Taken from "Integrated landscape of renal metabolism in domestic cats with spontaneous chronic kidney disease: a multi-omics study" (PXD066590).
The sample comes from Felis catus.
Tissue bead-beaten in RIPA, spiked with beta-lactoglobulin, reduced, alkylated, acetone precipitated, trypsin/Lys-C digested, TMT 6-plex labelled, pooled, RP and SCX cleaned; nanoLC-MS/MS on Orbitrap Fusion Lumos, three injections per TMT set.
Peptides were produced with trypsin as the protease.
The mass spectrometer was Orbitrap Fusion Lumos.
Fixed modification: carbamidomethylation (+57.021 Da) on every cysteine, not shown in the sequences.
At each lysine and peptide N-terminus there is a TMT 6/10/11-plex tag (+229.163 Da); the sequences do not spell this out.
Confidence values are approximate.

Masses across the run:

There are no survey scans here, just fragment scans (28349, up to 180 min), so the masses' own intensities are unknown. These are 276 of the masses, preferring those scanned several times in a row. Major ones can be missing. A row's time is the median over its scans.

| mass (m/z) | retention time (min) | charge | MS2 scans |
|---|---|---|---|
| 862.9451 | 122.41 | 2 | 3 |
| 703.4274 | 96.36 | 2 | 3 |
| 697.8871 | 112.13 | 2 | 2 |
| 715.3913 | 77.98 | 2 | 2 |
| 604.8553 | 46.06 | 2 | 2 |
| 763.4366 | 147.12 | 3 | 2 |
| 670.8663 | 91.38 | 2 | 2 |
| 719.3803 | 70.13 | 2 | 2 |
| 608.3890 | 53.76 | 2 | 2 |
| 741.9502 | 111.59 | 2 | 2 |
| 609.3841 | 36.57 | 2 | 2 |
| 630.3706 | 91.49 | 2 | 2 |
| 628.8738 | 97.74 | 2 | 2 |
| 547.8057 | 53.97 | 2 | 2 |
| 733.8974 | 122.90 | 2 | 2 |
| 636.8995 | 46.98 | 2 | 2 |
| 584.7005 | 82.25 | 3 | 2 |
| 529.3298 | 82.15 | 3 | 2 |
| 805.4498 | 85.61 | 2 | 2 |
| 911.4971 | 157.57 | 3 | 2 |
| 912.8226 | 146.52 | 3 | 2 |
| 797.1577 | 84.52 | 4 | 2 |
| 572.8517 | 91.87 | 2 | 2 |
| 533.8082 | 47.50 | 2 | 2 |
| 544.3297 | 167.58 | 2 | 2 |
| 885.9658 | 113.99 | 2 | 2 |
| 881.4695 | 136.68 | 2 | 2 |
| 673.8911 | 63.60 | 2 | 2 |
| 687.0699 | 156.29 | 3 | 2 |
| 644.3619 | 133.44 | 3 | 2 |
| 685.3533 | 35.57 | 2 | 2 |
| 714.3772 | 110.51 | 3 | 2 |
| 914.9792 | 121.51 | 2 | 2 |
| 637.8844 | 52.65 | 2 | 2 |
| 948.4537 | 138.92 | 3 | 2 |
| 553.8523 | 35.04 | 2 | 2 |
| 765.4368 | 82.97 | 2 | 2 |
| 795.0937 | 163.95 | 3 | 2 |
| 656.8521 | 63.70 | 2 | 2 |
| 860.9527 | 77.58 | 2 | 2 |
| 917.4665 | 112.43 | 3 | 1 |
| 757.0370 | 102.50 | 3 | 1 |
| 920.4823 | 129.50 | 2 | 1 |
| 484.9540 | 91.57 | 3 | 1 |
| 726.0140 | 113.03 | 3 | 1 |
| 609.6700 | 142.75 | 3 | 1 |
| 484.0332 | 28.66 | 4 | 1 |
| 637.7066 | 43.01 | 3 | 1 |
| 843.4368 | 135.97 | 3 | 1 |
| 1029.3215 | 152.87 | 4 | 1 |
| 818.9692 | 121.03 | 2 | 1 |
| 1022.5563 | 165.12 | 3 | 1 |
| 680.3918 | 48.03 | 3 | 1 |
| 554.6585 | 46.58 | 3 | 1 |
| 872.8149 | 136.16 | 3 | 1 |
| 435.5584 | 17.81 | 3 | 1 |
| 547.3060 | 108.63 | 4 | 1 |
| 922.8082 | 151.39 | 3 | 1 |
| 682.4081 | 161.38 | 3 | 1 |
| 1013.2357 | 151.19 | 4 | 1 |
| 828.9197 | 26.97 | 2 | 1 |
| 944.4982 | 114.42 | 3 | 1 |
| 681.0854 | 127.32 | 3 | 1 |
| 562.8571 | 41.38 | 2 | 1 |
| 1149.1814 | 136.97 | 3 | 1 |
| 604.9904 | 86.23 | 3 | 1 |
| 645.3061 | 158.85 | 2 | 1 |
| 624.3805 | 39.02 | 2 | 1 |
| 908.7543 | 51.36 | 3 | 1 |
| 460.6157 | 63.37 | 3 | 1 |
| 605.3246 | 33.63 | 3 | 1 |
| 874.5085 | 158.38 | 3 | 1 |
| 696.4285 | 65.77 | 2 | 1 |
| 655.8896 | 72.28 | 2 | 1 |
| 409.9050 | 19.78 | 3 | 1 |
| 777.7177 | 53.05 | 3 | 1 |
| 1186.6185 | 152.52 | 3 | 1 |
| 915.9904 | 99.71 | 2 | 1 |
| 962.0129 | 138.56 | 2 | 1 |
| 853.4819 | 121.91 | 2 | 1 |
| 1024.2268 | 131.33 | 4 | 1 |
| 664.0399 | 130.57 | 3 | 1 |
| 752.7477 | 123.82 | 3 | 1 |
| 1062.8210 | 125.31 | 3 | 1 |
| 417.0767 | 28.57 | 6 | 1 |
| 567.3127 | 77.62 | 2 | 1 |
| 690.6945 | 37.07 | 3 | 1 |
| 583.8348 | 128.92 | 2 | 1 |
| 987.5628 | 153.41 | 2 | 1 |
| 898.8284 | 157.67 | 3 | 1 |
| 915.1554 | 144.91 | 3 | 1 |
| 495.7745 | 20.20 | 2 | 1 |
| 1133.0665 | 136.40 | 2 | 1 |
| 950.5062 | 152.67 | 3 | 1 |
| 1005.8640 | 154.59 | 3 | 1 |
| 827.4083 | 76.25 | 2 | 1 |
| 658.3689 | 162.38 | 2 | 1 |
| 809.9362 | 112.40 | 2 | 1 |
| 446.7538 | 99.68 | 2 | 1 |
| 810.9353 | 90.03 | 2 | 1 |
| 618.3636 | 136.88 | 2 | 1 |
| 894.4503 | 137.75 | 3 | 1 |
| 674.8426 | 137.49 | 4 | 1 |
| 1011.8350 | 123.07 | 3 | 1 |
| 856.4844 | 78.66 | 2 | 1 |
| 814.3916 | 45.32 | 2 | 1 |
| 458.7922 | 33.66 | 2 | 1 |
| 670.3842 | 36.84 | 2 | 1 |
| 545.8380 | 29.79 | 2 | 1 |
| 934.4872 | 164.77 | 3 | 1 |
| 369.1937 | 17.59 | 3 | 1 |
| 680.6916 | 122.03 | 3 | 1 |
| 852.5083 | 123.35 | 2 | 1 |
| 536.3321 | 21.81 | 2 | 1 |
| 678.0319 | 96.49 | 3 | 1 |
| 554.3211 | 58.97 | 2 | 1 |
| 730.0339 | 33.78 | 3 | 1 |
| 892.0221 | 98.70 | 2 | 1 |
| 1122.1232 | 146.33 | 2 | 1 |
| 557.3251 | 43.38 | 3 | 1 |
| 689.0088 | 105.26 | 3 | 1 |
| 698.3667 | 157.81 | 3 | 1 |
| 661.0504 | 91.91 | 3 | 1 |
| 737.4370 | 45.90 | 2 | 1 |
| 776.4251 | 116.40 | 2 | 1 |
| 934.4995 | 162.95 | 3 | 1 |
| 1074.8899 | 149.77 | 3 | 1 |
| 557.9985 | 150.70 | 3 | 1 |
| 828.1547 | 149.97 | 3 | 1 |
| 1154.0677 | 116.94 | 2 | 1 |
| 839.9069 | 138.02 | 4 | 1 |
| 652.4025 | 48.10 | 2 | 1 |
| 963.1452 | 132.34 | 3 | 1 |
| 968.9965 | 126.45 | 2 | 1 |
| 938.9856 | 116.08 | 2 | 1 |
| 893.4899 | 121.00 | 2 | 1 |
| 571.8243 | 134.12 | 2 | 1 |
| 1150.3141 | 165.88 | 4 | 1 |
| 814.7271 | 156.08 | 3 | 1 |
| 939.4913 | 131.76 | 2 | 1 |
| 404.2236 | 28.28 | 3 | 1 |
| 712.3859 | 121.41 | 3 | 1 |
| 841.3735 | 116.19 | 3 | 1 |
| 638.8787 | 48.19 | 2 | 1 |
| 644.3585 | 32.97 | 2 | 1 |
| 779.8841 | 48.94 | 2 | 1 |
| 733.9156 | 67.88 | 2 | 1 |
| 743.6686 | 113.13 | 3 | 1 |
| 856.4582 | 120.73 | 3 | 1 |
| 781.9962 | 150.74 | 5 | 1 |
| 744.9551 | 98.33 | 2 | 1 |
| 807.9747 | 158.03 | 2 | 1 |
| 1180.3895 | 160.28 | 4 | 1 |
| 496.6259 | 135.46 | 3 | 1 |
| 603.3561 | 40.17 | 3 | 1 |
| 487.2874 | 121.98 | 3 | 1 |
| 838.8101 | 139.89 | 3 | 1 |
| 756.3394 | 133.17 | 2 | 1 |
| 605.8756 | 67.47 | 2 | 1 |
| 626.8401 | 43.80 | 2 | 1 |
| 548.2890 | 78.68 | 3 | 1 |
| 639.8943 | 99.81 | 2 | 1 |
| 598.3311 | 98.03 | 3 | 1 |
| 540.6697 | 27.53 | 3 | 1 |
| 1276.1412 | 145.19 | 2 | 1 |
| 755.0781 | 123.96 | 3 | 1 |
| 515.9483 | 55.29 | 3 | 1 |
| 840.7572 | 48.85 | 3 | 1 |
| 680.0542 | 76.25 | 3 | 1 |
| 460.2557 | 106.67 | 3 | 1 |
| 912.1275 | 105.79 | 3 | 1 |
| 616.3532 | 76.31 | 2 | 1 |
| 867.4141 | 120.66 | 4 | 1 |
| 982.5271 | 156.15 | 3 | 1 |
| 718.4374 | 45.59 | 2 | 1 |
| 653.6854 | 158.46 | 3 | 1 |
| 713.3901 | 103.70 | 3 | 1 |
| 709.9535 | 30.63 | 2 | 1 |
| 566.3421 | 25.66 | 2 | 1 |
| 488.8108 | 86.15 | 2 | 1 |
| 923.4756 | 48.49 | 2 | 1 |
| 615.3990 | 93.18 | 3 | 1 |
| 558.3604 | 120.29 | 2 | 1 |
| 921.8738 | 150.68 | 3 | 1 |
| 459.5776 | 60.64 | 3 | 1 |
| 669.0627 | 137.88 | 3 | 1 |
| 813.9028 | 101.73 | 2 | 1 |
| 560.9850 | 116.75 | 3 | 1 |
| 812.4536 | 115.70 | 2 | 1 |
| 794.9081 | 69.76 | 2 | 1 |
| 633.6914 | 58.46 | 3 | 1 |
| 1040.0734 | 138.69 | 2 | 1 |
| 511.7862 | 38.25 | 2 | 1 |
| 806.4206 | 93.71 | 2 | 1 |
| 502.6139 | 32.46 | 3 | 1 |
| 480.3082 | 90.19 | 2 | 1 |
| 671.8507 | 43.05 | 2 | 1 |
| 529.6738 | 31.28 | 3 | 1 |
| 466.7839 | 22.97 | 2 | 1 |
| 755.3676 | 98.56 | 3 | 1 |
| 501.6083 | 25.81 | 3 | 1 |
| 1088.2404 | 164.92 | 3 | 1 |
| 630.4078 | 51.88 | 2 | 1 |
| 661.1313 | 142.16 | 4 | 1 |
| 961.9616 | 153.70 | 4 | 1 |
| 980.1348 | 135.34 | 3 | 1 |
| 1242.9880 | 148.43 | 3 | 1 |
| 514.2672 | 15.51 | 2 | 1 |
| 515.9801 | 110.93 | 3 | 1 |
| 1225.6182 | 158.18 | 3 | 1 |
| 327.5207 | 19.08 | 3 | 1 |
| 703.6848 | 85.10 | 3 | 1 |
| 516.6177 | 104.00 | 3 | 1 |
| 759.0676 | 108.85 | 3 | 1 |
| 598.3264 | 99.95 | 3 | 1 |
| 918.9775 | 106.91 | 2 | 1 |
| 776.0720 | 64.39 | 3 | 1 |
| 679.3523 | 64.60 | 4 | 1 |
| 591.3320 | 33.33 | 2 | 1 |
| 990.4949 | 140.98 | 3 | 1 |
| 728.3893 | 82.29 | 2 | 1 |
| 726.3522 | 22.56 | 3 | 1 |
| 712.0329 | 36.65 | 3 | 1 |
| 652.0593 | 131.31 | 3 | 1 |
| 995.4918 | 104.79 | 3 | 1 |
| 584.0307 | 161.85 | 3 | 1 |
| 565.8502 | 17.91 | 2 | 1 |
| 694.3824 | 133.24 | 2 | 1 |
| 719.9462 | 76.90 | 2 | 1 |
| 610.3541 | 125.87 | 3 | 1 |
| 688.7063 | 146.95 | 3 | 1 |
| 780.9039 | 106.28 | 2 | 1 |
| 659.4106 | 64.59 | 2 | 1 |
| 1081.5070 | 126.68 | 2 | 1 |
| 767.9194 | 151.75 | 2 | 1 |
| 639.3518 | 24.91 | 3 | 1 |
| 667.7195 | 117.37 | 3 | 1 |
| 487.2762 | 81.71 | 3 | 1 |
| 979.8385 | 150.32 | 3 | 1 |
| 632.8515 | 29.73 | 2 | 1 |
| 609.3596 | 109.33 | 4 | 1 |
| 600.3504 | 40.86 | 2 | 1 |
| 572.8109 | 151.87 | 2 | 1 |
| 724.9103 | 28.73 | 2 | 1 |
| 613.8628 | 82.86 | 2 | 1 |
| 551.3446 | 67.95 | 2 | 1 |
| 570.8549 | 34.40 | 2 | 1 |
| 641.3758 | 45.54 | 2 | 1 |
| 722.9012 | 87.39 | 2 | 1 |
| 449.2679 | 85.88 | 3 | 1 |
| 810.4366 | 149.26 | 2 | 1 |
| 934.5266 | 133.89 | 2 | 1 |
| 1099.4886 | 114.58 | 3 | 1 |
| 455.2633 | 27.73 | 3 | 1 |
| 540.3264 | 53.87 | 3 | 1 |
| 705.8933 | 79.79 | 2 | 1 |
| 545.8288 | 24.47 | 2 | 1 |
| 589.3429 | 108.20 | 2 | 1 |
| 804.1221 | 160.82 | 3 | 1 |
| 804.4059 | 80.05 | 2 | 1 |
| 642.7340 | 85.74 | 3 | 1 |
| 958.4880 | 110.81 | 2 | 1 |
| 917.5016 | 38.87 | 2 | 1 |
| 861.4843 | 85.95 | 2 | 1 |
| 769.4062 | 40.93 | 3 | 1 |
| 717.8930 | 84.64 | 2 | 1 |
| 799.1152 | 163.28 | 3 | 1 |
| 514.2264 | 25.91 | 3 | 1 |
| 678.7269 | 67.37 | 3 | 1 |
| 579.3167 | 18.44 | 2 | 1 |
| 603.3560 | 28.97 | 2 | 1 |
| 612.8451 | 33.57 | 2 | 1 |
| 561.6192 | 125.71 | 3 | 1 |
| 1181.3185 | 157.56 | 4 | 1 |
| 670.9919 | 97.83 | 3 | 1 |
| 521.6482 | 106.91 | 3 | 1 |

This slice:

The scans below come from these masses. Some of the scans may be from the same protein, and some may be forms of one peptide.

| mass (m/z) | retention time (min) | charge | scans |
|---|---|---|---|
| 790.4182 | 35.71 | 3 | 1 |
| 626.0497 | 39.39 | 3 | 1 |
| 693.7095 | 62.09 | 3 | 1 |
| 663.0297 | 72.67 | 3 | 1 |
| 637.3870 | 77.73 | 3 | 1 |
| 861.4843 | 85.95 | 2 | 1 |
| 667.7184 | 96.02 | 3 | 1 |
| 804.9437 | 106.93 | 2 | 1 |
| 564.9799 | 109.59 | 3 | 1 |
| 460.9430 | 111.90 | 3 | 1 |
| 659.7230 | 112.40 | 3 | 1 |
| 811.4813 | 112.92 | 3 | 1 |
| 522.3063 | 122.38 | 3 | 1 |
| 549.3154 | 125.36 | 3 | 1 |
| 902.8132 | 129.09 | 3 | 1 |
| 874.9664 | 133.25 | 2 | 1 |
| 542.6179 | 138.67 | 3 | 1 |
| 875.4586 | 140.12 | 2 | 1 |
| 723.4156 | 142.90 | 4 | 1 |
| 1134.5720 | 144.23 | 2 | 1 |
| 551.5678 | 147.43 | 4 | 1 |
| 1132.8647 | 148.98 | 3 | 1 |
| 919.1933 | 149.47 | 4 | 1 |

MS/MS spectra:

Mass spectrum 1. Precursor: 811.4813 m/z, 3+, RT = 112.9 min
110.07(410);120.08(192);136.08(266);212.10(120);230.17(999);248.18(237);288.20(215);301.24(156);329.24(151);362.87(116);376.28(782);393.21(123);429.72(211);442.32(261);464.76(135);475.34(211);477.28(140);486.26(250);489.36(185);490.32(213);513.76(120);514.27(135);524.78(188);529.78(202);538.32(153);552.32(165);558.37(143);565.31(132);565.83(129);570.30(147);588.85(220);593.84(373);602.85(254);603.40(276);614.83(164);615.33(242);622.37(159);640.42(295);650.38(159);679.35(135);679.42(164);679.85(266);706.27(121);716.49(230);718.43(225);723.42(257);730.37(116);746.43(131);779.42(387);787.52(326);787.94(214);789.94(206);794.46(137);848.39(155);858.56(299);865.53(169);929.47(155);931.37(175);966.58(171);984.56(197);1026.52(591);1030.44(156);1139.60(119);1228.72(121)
Annotation: 376.28 = y1, 490.32 = y2, 603.40 = y3, 716.49 = y4, 787.52 = y5, 858.56 = y6, 329.24 = b1, 442.32 = b2, 640.42 = b4, 865.53 = b6, 966.58 = b7, 552.32 = b8++, 602.85 = b9++, 723.42 = b11++, 787.94 = b12++, 593.84 = b9-H2O++, 650.38 = b10-H2O++, 779.42 = b12-NH3++, 301.24 = a1, 110.07 = imm. H, 230.17 = intact tag
Suggested sequence: VLPTPQTHTIQEAALLNK
P(correct): 0.99
Source protein: Transglutaminase-like domain-containing protein (EPB42, A0ABI7ZGA9)

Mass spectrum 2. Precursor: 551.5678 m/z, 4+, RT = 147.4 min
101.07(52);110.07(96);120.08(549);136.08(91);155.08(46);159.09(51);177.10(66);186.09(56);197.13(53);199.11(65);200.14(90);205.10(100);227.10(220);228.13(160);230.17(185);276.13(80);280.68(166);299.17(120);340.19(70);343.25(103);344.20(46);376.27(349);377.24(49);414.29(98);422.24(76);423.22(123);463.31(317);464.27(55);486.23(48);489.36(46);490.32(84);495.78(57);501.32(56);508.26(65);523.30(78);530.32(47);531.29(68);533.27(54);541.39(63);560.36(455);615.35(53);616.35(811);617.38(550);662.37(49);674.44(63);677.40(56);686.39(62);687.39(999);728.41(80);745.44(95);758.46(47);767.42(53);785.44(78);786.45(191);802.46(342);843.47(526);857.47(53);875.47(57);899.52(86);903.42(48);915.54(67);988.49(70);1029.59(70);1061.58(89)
Annotation: 376.27 = y1, 463.31 = y2, 560.36 = y3, 280.68 = y3++, 617.38 = y4, 745.44 = y5, 802.46 = y6, 915.54 = y7, 1029.59 = y8, 343.25 = b1, 414.29 = b2, 501.32 = b3, 616.35 = b4, 687.39 = b5, 786.45 = b6, 843.47 = b7, 1061.58 = b9, 728.41 = y5-NH3, 785.44 = y6-NH3, 758.46 = a6, 155.08 = internal-GP, 177.10 = internal-GF-CO, 186.09 = internal-GQ, 200.14 = internal-LN-CO, 205.10 = internal-GF, 228.13 = internal-LN, 276.13 = internal-GFA, 299.17 = internal-ALN, 101.07 = imm. Q, 120.08 = imm. F, 230.17 = intact tag
Suggested sequence: IASDAVGFALNLGQGPSK
P(correct): 0.99
Source protein: Galectin (LGALS2, A0ABI7ZHP8)

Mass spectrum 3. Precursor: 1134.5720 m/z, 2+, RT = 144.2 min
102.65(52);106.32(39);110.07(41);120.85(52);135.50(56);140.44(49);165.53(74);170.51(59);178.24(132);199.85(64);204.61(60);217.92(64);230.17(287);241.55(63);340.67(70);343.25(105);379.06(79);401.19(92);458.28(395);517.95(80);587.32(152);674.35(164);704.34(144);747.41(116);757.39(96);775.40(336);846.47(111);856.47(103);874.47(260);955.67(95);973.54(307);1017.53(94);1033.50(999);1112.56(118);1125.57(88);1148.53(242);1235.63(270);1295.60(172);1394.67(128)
Annotation: 704.34 = y6, 1033.50 = y9, 1148.53 = y10, 1295.60 = y11, 1394.67 = y12, 343.25 = b1, 458.28 = b2, 587.32 = b3, 674.35 = b4, 775.40 = b5, 874.47 = b6, 973.54 = b7, 1235.63 = b9, 401.19 = y3-NH3, 757.39 = b5-H2O, 856.47 = b6-H2O, 747.41 = a5, 846.47 = a6, 1125.57 = precursor-H2O++, 230.17 = intact tag
Suggested sequence: LDESTVVFN(+0.98)SLEQGTWGR
P(correct): 0.99
Source protein: Galectin (A0ABI8AAP9)

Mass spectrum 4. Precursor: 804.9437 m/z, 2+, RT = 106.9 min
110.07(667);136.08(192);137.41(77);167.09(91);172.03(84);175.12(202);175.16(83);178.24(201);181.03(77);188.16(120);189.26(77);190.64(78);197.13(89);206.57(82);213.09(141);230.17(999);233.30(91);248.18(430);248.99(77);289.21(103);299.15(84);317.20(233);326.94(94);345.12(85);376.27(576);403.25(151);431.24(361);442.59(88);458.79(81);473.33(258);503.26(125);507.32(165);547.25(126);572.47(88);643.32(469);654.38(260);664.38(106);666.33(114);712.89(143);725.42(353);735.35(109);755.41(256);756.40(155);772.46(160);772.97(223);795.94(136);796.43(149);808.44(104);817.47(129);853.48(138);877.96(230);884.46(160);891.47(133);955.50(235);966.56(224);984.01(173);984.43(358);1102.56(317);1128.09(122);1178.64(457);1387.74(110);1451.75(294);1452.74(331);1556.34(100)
Annotation: 376.27 = y1, 507.32 = y2, 654.38 = y3, 725.42 = y4, 853.48 = y5, 966.56 = y6, 1178.64 = y8, 317.20 = b1, 431.24 = b2, 643.32 = b4, 756.40 = b5, 884.46 = b6, 955.50 = b7, 1102.56 = b8, 289.21 = a1, 403.25 = a2, 795.94 = precursor-H2O++, 796.43 = precursor-NH3++, 230.17 = intact tag
Suggested sequence: SNPDIQAFMK
P(correct): 0.99
Source protein: Beta-hexosaminidase (HEXA, G4XSV9)

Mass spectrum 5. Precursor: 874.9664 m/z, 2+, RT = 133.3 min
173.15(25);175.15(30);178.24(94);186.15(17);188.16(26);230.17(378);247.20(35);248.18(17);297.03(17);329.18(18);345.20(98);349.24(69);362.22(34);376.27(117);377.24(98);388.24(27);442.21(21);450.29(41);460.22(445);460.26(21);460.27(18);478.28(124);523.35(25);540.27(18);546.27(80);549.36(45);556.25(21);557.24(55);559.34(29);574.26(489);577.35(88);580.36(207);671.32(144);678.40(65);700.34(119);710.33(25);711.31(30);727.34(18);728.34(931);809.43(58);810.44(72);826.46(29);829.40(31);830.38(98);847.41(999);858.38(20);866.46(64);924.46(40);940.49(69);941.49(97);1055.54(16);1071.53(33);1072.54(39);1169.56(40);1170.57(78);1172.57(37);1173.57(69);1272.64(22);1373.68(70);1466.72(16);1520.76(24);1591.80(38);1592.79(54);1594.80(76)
Annotation: 376.27 = y1, 523.35 = y2, 580.36 = y3, 809.43 = y5, 924.46 = y6, 1071.53 = y7, 1172.57 = y8, 377.24 = b1, 478.28 = b2, 577.35 = b3, 678.40 = b4, 940.49 = b6, 1169.56 = b8, 460.27 = b2-H2O, 559.34 = b3-H2O, 349.24 = a1, 450.29 = a2, 549.36 = a3, 230.17 = intact tag, 1072.54 = y7 M+1
Suggested sequence: FTVTFDNDGFK
P(correct): 0.99
Source protein: Galectin (LGALS2, A0ABI7ZHP8)

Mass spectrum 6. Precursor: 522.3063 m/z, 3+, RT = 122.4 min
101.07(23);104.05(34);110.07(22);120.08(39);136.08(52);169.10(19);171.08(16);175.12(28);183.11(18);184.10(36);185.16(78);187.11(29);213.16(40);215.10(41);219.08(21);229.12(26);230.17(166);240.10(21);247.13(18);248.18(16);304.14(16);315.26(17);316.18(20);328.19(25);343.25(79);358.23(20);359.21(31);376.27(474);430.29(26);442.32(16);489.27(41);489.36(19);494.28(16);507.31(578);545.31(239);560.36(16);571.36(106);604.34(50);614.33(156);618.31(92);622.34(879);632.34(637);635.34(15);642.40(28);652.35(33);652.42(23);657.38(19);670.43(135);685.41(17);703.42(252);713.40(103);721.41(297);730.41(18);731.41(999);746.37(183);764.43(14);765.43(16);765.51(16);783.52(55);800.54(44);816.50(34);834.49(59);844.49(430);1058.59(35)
Annotation: 376.27 = y1, 507.31 = y2, 622.34 = y3, 721.41 = y4, 834.49 = y5, 343.25 = b1, 430.29 = b2, 545.31 = b3, 632.34 = b4, 731.41 = b5, 844.49 = b6, 1058.59 = b8, 614.33 = b4-H2O, 713.40 = b5-H2O, 315.26 = a1, 703.42 = a5, 816.50 = a6, 169.10 = internal-SV-H2O, 185.16 = internal-VL-CO, 187.11 = internal-SV, 213.16 = internal-VL, 215.10 = internal-VD, 328.19 = internal-LVD, 104.05 = imm. M, 230.17 = intact tag
Suggested sequence: ISDSVLVDMK
P(correct): 0.99
Source protein: T-complex protein 1 subunit epsilon (CCT5, A0ABI7YZ56)

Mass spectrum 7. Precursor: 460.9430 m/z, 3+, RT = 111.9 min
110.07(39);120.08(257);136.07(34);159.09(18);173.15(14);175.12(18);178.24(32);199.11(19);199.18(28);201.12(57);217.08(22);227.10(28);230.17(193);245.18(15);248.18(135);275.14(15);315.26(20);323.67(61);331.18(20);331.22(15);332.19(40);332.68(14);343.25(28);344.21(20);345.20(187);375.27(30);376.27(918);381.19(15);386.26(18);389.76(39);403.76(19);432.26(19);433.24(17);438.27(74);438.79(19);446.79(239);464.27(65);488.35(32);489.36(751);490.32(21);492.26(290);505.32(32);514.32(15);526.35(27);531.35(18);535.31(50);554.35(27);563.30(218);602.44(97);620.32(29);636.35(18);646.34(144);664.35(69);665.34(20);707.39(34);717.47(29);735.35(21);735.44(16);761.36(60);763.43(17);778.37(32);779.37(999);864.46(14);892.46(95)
Annotation: 376.27 = y1, 489.36 = y2, 245.18 = y2++, 602.44 = y3, 717.47 = y4, 345.20 = b1, 492.26 = b2, 563.30 = b3, 664.35 = b4, 779.37 = b5, 892.46 = b6, 646.34 = b4-H2O, 761.36 = b5-H2O, 464.27 = a2, 535.31 = a3, 636.35 = a4, 217.08 = internal-TD, 120.08 = imm. F, 230.17 = intact tag
Suggested sequence: DFATDIIK
P(correct): 0.99
Source protein: inorganic diphosphatase (PPA1, A0ABI7YW96)

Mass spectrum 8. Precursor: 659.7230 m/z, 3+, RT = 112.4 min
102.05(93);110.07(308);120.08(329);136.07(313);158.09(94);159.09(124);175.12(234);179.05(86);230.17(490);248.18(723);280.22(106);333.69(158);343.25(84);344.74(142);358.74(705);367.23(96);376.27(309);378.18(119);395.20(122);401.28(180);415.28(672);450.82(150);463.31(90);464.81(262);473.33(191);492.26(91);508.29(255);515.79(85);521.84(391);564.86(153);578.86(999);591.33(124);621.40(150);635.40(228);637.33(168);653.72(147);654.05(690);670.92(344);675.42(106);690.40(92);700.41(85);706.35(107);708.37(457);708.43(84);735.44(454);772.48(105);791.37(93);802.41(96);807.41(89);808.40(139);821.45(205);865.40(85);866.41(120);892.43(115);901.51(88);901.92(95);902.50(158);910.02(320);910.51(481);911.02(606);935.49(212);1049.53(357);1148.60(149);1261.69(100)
Annotation: 175.12 = y1, 395.20 = y3, 508.29 = y4, 637.33 = y5, 708.37 = y6, 821.45 = y7, 935.49 = y8, 1049.53 = y9, 1148.60 = y10, 1261.69 = y11, 358.74 = b2++, 415.28 = b3++, 464.81 = b4++, 521.84 = b5++, 578.86 = b6++, 635.40 = b7++, 670.92 = b8++, 735.44 = b9++, 158.09 = y1-NH3, 378.18 = y3-NH3, 653.72 = precursor-H2O+++, 654.05 = precursor-NH3+++, 102.05 = imm. E, 136.07 = imm. Y, 230.17 = intact tag
Suggested sequence: KELVNNLAEIYGR
P(correct): 0.99
Source protein: EH domain containing 3 (EHD3, A0ABI7WSP7)

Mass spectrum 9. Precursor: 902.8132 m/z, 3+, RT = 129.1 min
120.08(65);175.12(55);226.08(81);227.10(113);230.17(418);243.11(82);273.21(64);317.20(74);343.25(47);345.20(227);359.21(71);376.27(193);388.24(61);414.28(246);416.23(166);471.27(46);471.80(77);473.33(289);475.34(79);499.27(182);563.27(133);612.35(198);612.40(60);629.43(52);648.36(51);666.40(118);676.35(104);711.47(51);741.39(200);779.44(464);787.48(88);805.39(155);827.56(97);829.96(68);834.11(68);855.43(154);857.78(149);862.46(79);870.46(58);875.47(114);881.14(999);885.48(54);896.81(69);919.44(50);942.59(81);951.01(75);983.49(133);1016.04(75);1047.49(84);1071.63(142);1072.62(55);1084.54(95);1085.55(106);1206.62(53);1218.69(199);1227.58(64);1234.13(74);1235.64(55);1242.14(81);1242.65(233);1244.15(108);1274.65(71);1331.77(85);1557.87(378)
Annotation: nothing assigned
Suggested sequence: unknown
Several fragments fit a peptide of similar m/z: DAM(+15.99)LENQTPELFEDVVRPK [z=3] - 376.27 = y1, 416.23 = b2, 473.33 = y2, 563.27 = b3, 629.43 = y3, 676.35 = b4, 805.39 = b5, 827.56 = y5, 919.44 = b6, 942.59 = y6, 1047.49 = b7, 1071.63 = y7

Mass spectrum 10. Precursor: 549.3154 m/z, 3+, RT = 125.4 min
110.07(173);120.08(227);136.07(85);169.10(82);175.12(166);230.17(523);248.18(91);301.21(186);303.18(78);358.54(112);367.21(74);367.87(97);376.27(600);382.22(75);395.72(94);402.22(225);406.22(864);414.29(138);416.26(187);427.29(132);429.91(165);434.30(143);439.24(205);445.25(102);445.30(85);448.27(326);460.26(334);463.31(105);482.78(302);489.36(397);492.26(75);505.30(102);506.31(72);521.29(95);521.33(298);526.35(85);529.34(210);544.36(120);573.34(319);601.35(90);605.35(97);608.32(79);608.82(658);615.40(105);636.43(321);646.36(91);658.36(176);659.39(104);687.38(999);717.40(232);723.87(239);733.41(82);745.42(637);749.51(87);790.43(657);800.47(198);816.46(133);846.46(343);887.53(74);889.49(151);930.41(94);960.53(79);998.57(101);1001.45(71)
Annotation: 175.12 = y1, 303.18 = y2, 416.26 = y3, 529.34 = y4, 745.42 = y6, 846.46 = y7, 460.26 = b2, 573.34 = b3, 687.38 = b4, 800.47 = b5, 659.39 = a4, 230.17 = intact tag
Suggested sequence: ETLNLTSELLQR
P(correct): 0.99
Source protein: protein-histidine N-methyltransferase (SETD3, A0ABI7XIA0)

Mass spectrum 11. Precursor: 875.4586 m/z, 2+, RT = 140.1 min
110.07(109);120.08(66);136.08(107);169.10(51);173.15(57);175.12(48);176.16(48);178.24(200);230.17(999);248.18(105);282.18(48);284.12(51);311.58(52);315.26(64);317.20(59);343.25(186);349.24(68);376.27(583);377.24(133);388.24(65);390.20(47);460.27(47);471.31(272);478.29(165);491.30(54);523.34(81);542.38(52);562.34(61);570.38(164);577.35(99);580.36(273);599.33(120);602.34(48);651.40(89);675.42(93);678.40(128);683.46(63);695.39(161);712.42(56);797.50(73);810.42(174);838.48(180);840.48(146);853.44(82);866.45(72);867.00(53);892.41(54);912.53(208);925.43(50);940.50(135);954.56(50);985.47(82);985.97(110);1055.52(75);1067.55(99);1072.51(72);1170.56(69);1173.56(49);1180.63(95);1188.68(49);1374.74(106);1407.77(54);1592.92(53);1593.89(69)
Compared with scan 5, the neutral mass is about 0.98 Da heavier. Shared peaks include scan 5's b1, b2, b3, b4, b6, y1, y2 and y3. Moved by the same mass: that scan's b8 to 1170.56, y5 to 810.42, y7 to 1072.51, y8 to 1173.56.
Annotation: 376.27 = y1, 523.34 = y2, 580.36 = y3, 695.39 = y4, 810.42 = y5, 1072.51 = y7, 1173.56 = y8, 377.24 = b1, 478.29 = b2, 577.35 = b3, 678.40 = b4, 940.50 = b6, 1055.52 = b7, 1170.56 = b8, 460.27 = b2-H2O, 349.24 = a1, 866.45 = precursor-H2O++, 120.08 = imm. F, 230.17 = intact tag
Suggested sequence: FTVTFDN(+0.98)DGFK
P(correct): 0.99
Source protein: Galectin (LGALS2, A0ABI7ZHP8)

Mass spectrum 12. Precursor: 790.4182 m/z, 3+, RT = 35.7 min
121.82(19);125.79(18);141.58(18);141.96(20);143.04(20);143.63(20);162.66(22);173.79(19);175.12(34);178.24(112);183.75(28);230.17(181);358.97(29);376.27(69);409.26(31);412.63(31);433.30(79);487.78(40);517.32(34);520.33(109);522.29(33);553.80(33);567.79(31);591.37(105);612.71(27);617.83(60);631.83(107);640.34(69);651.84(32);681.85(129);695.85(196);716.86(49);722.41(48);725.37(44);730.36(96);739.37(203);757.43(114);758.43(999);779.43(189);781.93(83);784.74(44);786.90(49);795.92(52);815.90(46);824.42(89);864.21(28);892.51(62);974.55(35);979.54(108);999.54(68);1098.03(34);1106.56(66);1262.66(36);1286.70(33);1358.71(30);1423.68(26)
Annotation: 376.27 = y1, 433.30 = y2, 520.33 = y3, 591.37 = y4, 722.41 = y5, 779.43 = y6, 892.51 = y7, 979.54 = y8, 974.55 = b4, 487.78 = b4++, 567.79 = b5++, 631.83 = b6++, 695.85 = b7++, 739.37 = b8++, 795.92 = b9++, 824.42 = b10++, 730.36 = b8-H2O++, 786.90 = b9-H2O++, 815.90 = b10-NH3++, 784.74 = precursor-NH3+++, 230.17 = intact tag
Suggested sequence: KEEECQQSLGMASGK
P(correct): 0.99
Source protein: Nuclear mitotic apparatus protein 1 N-terminal hook domain-containing protein (NUMA1, A0ABI8A9V2)

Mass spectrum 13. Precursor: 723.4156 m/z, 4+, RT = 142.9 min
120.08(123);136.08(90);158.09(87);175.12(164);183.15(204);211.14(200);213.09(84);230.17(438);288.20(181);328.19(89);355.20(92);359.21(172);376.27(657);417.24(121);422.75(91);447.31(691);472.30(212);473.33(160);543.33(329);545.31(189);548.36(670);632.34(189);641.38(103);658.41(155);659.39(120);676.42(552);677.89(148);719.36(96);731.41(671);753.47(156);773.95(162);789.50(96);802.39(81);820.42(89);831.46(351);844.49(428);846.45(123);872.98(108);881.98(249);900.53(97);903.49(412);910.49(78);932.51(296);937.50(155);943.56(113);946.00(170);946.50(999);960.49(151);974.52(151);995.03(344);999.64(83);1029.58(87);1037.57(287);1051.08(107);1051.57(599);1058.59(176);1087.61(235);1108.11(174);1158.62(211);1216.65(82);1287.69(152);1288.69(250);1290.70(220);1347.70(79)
Relative to scan 6, the neutral mass is about 1325.74 Da heavier. The peaks in common include scan 6's b3, b4, b5, b6, b8 and y1.
Annotation: 376.27 = y1, 447.31 = y2, 548.36 = y3, 676.42 = y4, 789.50 = y5, 999.64 = y7, 545.31 = b3, 632.34 = b4, 731.41 = b5, 844.49 = b6, 943.56 = b7, 1058.59 = b8, 773.95 = b10++, 831.46 = b11++, 881.98 = b12++, 946.50 = b13++, 995.03 = b14++, 1051.57 = b15++, 1108.11 = b16++, 658.41 = y4-H2O, 659.39 = y4-NH3, 872.98 = b12-H2O++, 937.50 = b13-H2O++, 183.15 = internal-PL-CO, 211.14 = internal-PL, 328.19 = internal-LVD, 719.36 = internal-DMKD, 230.17 = intact tag
Suggested sequence: ISDSVLVDMKDTEPLIQTAK
P(correct): 0.99
Source protein: T-complex protein 1 subunit epsilon (CCT5, A0ABI7YZ56)

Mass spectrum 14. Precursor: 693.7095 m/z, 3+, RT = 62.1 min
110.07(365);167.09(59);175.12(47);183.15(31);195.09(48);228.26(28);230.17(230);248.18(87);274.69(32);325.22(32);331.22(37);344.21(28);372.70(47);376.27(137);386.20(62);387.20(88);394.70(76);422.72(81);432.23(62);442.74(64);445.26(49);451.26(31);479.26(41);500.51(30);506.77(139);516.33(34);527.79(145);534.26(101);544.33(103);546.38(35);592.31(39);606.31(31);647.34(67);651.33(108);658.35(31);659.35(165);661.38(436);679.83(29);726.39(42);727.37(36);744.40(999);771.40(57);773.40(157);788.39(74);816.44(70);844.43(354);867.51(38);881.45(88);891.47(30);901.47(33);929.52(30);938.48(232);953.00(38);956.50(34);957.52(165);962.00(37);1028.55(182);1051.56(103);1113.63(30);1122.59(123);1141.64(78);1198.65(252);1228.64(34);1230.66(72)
Annotation: nothing assigned
Suggested sequence: no reliable match

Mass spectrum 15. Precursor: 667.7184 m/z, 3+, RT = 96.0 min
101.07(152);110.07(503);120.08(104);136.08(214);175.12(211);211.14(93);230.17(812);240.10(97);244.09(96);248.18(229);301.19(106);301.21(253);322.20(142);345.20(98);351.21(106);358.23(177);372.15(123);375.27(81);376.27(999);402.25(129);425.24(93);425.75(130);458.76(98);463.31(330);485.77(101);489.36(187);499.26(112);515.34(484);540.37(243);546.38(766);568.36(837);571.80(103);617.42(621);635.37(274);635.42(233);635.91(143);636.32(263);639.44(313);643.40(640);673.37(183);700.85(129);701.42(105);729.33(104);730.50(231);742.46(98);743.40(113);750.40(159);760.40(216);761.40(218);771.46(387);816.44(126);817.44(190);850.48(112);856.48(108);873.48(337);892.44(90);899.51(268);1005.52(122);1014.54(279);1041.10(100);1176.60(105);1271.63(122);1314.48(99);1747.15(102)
Annotation: 376.27 = y1, 489.36 = y2, 546.38 = y3, 617.42 = y4, 730.50 = y5, 301.21 = b1, 402.25 = b2, 515.34 = b3, 643.40 = b4, 771.46 = b5, 899.51 = b6, 1014.54 = b7, 1271.63 = b9, 372.15 = internal-QQD, 101.07 = imm. Q, 230.17 = intact tag
Suggested sequence: ATLQQQDQELAGLK
P(correct): 0.99
Source protein: Nuclear mitotic apparatus protein 1 N-terminal hook domain-containing protein (NUMA1, A0ABI8A9V2)

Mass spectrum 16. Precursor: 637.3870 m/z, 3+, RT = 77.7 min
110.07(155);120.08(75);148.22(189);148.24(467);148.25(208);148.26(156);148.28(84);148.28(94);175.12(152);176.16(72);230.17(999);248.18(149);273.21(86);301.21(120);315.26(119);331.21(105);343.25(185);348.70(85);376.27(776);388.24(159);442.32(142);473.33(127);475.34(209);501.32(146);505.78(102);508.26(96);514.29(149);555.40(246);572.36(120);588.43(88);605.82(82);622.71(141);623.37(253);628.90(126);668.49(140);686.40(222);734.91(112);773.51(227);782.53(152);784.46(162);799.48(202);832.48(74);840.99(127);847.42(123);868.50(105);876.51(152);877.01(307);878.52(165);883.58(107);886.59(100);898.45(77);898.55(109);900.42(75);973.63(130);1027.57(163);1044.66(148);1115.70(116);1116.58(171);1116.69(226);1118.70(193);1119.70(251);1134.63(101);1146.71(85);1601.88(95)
Annotation: 376.27 = y1, 331.21 = y3++, 1027.57 = y7, 514.29 = y7++, 734.91 = y11++, 784.46 = y12++, 343.25 = b1, 442.32 = b2, 555.40 = b3, 668.49 = b4, 782.53 = b5, 883.58 = b6, 505.78 = y7-NH3++, 1116.69 = b9-H2O, 315.26 = a1, 230.17 = intact tag
Suggested sequence: LVLINTPPGDREK
P(correct): 0.99
Source protein: Hydroxypyruvate isomerase (putative) (HYI, A0ABI8AF89)

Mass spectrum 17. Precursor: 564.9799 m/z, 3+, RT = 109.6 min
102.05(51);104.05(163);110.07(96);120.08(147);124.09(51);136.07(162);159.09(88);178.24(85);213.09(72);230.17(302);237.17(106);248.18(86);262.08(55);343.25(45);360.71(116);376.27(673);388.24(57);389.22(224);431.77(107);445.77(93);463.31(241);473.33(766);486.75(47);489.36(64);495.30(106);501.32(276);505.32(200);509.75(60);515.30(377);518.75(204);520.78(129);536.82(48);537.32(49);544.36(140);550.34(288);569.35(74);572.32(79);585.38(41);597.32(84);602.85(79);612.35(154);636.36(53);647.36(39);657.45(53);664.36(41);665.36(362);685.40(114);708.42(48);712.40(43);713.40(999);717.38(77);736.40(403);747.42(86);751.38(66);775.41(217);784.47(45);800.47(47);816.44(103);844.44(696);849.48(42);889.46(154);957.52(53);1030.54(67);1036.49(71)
Annotation: 376.27 = y1, 463.31 = y2, 550.34 = y3, 665.36 = y4, 736.40 = y5, 849.48 = y6, 388.24 = b2, 501.32 = b3, 713.40 = b5, 844.44 = b6, 957.52 = b7, 647.36 = y4-H2O, 473.33 = a3, 685.40 = a5, 816.44 = a6, 213.09 = internal-PD, 104.05 = imm. M, 230.17 = intact tag
Suggested sequence: GTIPDMIADSSK
P(correct): 0.99
Source protein: NEDD8-activating enzyme E1 regulatory subunit (NAE1, A0ABI7W4F7)

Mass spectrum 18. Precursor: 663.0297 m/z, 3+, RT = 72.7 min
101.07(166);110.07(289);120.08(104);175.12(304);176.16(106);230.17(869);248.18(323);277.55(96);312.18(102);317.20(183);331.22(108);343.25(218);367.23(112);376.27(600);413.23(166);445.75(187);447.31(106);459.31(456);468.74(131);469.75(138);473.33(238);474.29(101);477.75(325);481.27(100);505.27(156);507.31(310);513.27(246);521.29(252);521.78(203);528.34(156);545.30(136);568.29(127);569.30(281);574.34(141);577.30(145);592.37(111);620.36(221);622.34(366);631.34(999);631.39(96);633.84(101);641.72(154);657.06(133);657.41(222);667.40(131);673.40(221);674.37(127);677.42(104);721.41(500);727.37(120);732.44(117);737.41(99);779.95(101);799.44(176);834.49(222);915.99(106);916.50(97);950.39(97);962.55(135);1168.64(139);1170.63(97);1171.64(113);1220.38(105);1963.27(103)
Annotation: 376.27 = y1, 507.31 = y2, 622.34 = y3, 721.41 = y4, 834.49 = y5, 962.55 = y6, 343.25 = b1, 413.23 = b5++, 477.75 = b6++, 513.27 = b7++, 577.30 = b8++, 633.84 = b9++, 468.74 = b6-H2O++, 568.29 = b8-H2O++, 674.37 = b10-H2O++, 101.07 = imm. Q, 110.07 = imm. H, 230.17 = intact tag
Suggested sequence: IM(+15.99)PHTEAQIVDMK
P(correct): 0.95
Source protein: Medium-chain acyl-CoA ligase ACSF2, mitochondrial (ACSF2, A0ABI8ACU1)

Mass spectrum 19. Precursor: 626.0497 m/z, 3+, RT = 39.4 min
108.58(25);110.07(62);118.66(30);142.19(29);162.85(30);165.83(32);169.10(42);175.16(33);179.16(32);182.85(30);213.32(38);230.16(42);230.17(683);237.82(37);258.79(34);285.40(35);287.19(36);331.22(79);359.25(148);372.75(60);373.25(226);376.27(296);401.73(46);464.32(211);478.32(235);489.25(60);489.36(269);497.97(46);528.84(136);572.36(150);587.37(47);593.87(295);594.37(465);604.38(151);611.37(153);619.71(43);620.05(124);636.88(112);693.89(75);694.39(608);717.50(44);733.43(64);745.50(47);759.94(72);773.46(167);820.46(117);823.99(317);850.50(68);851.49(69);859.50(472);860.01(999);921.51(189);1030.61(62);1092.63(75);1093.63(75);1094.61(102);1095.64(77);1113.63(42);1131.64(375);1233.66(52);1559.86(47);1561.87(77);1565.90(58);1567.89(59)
Annotation: 376.27 = y1, 489.36 = y2, 604.38 = y3, 733.43 = y4, 820.46 = y5, 921.51 = y6, 1131.64 = y8, 773.46 = y10++, 331.22 = b1, 745.50 = b3, 373.25 = b3++, 478.32 = b5++, 528.84 = b6++, 572.36 = b7++, 636.88 = b8++, 694.39 = b9++, 401.73 = y5-H2O++, 1113.63 = y8-H2O, 717.50 = a3, 620.05 = precursor-H2O+++, 230.17 = intact tag
Suggested sequence: TGKPITSEDIK
P(correct): 0.99
Source protein: ATP-dependent 6-phosphofructokinase (PFKM, A0ABI8AH60)

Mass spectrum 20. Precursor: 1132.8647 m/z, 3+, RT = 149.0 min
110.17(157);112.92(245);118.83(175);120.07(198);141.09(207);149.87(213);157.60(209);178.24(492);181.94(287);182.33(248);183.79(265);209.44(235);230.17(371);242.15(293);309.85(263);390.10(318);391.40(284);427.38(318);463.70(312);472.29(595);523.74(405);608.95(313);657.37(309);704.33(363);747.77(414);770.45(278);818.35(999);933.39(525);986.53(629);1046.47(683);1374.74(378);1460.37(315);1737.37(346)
Annotation: 472.29 = y4, 657.37 = y6, 770.45 = y7, 986.53 = y9, 1374.74 = y13, 704.33 = b4, 933.39 = b6, 1046.47 = b7, 230.17 = intact tag
Suggested sequence: ECGQDNICDSNLQMQAAFVSELGQPLSR
P(correct): 0.90
Source protein: Integrin subunit alpha 3 (ITGA3, A0ABI7Z194)

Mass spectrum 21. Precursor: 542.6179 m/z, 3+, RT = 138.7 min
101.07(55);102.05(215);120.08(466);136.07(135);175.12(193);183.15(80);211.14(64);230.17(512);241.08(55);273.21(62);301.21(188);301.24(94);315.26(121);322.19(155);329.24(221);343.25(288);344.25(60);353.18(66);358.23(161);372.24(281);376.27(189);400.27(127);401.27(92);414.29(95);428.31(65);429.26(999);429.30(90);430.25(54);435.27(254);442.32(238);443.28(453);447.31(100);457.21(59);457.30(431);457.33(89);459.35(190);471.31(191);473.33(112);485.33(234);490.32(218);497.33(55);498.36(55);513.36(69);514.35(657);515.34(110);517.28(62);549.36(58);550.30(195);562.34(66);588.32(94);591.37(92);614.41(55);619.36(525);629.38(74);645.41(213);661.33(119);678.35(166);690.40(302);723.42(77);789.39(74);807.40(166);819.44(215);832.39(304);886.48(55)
Annotation: 175.12 = y1, 322.19 = y2, 435.27 = y3, 550.30 = y4, 678.35 = y5, 807.40 = y6, 343.25 = b1, 490.32 = b2, 619.36 = b3, 690.40 = b4, 819.44 = b5, 661.33 = y5-NH3, 789.39 = y6-H2O, 315.26 = a1, 591.37 = a3, 101.07 = imm. Q, 102.05 = imm. E, 120.08 = imm. F, 230.17 = intact tag
Suggested sequence: LFEAEEQDLFR
P(correct): 0.99
Source protein: EH domain containing 3 (EHD3, A0ABI7WSP7)

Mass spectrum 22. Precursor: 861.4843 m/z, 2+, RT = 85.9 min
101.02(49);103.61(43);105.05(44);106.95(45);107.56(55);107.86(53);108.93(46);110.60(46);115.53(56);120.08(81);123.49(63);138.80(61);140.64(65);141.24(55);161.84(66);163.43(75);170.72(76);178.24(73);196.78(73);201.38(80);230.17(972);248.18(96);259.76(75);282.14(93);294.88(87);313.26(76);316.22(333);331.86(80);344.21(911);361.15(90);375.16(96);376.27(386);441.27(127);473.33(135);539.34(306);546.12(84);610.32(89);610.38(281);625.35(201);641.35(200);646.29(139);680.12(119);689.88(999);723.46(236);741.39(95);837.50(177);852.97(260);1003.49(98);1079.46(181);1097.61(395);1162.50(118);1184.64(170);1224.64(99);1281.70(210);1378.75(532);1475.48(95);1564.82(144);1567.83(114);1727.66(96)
Annotation: 376.27 = y1, 539.34 = y2, 610.38 = y3, 723.46 = y4, 837.50 = y5, 1097.61 = y7, 1184.64 = y8, 1281.70 = y9, 641.35 = y9++, 1378.75 = y10, 689.88 = y10++, 344.21 = b1, 441.27 = b2, 625.35 = b4, 316.22 = a1, 852.97 = precursor-NH3++, 282.14 = internal-PPS, 375.16 = internal-PYN, 230.17 = intact tag
Suggested sequence: NPPSPYNLAYK
P(correct): 0.99
Source protein: Renin receptor (ATP6AP2, A0ABI7VWA1)

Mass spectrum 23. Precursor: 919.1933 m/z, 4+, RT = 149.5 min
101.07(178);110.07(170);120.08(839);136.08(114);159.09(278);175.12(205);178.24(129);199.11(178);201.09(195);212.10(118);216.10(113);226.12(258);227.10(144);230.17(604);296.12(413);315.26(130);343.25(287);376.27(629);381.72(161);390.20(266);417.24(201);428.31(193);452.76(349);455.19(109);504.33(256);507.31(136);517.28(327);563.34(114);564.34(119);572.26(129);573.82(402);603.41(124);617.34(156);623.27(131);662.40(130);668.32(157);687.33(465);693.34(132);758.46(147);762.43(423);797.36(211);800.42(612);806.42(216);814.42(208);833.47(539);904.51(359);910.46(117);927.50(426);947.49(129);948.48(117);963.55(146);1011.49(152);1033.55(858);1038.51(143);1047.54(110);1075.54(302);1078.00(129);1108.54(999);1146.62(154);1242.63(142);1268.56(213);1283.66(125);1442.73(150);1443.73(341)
Annotation: 175.12 = y1, 668.32 = y5, 797.36 = y6, 910.46 = y7, 1011.49 = y8, 1108.54 = y9, 1268.56 = y10, 428.31 = b2, 762.43 = b6, 833.47 = b7, 904.51 = b8, 1033.55 = b9, 1146.62 = b10, 101.07 = imm. Q, 136.08 = imm. Y, 230.17 = intact tag
Suggested sequence: VVYGGGAAEISCALAVSQEADQCPTLEQYAMR
P(correct): 0.90
Source protein: T-complex protein 1 subunit epsilon (CCT5, A0ABI7YZ56)

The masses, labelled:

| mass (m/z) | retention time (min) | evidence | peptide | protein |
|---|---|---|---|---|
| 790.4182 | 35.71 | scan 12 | KEEECQQSLGMASGK | NUMA1 |
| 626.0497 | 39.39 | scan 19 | TGKPITSEDIK | PFKM |
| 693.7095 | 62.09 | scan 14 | unlabelled | - |
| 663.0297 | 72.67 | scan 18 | IM(+15.99)PHTEAQIVDMK | ACSF2 |
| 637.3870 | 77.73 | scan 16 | LVLINTPPGDREK | HYI |
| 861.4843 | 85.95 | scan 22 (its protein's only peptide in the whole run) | NPPSPYNLAYK | ATP6AP2 (rests on one peptide) |
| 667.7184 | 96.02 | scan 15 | ATLQQQDQELAGLK | NUMA1 |
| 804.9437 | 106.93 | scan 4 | SNPDIQAFMK | HEXA |
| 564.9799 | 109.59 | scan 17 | GTIPDMIADSSK | NAE1 |
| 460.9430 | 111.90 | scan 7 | DFATDIIK | PPA1 |
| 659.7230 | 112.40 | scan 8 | KELVNNLAEIYGR | EHD3 |
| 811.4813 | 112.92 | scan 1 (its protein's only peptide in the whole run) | VLPTPQTHTIQEAALLNK | EPB42 (rests on one peptide) |
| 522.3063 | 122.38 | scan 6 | ISDSVLVDMK | CCT5 |
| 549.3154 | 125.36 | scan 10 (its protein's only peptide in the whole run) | ETLNLTSELLQR | SETD3 (rests on one peptide) |
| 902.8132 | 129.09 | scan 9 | unlabelled | - |
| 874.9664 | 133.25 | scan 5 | FTVTFDNDGFK | LGALS2 |
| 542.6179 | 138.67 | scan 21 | LFEAEEQDLFR | EHD3 |
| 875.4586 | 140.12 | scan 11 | FTVTFDN(+0.98)DGFK | LGALS2 |
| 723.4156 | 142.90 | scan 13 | ISDSVLVDMKDTEPLIQTAK | CCT5 |
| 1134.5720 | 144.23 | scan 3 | LDESTVVFN(+0.98)SLEQGTWGR | Galectin (A0ABI8AAP9) |
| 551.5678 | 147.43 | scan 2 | IASDAVGFALNLGQGPSK | LGALS2 |
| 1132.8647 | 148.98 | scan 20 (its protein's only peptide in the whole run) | ECGQDNICDSNLQMQAAFVSELGQPLSR | ITGA3 (rests on one peptide) |
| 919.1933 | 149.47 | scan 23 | VVYGGGAAEISCALAVSQEADQCPTLEQYAMR | CCT5 |

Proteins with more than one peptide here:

- Scans 2, 5 and 11: 2 peptides of Galectin (LGALS2, A0ABI7ZHP8). These scans cover residues 56-73 and 115-125 of its 162 residues.
- Scans 6, 13 and 23: 3 peptides of T-complex protein 1 subunit epsilon (CCT5, A0ABI7YZ56). These scans cover residues 151-170 and 418-449 of its 541 residues.
- Scans 8 and 21: 2 peptides of EH domain containing 3 (EHD3, A0ABI7WSP7). These scans cover residues 270-280 and 329-341 of its 535 residues.
- Scans 12 and 15: 2 peptides of Nuclear mitotic apparatus protein 1 N-terminal hook domain-containing protein (NUMA1, A0ABI8A9V2). These scans cover residues 511-524 and 1096-1110 of its 2124 residues.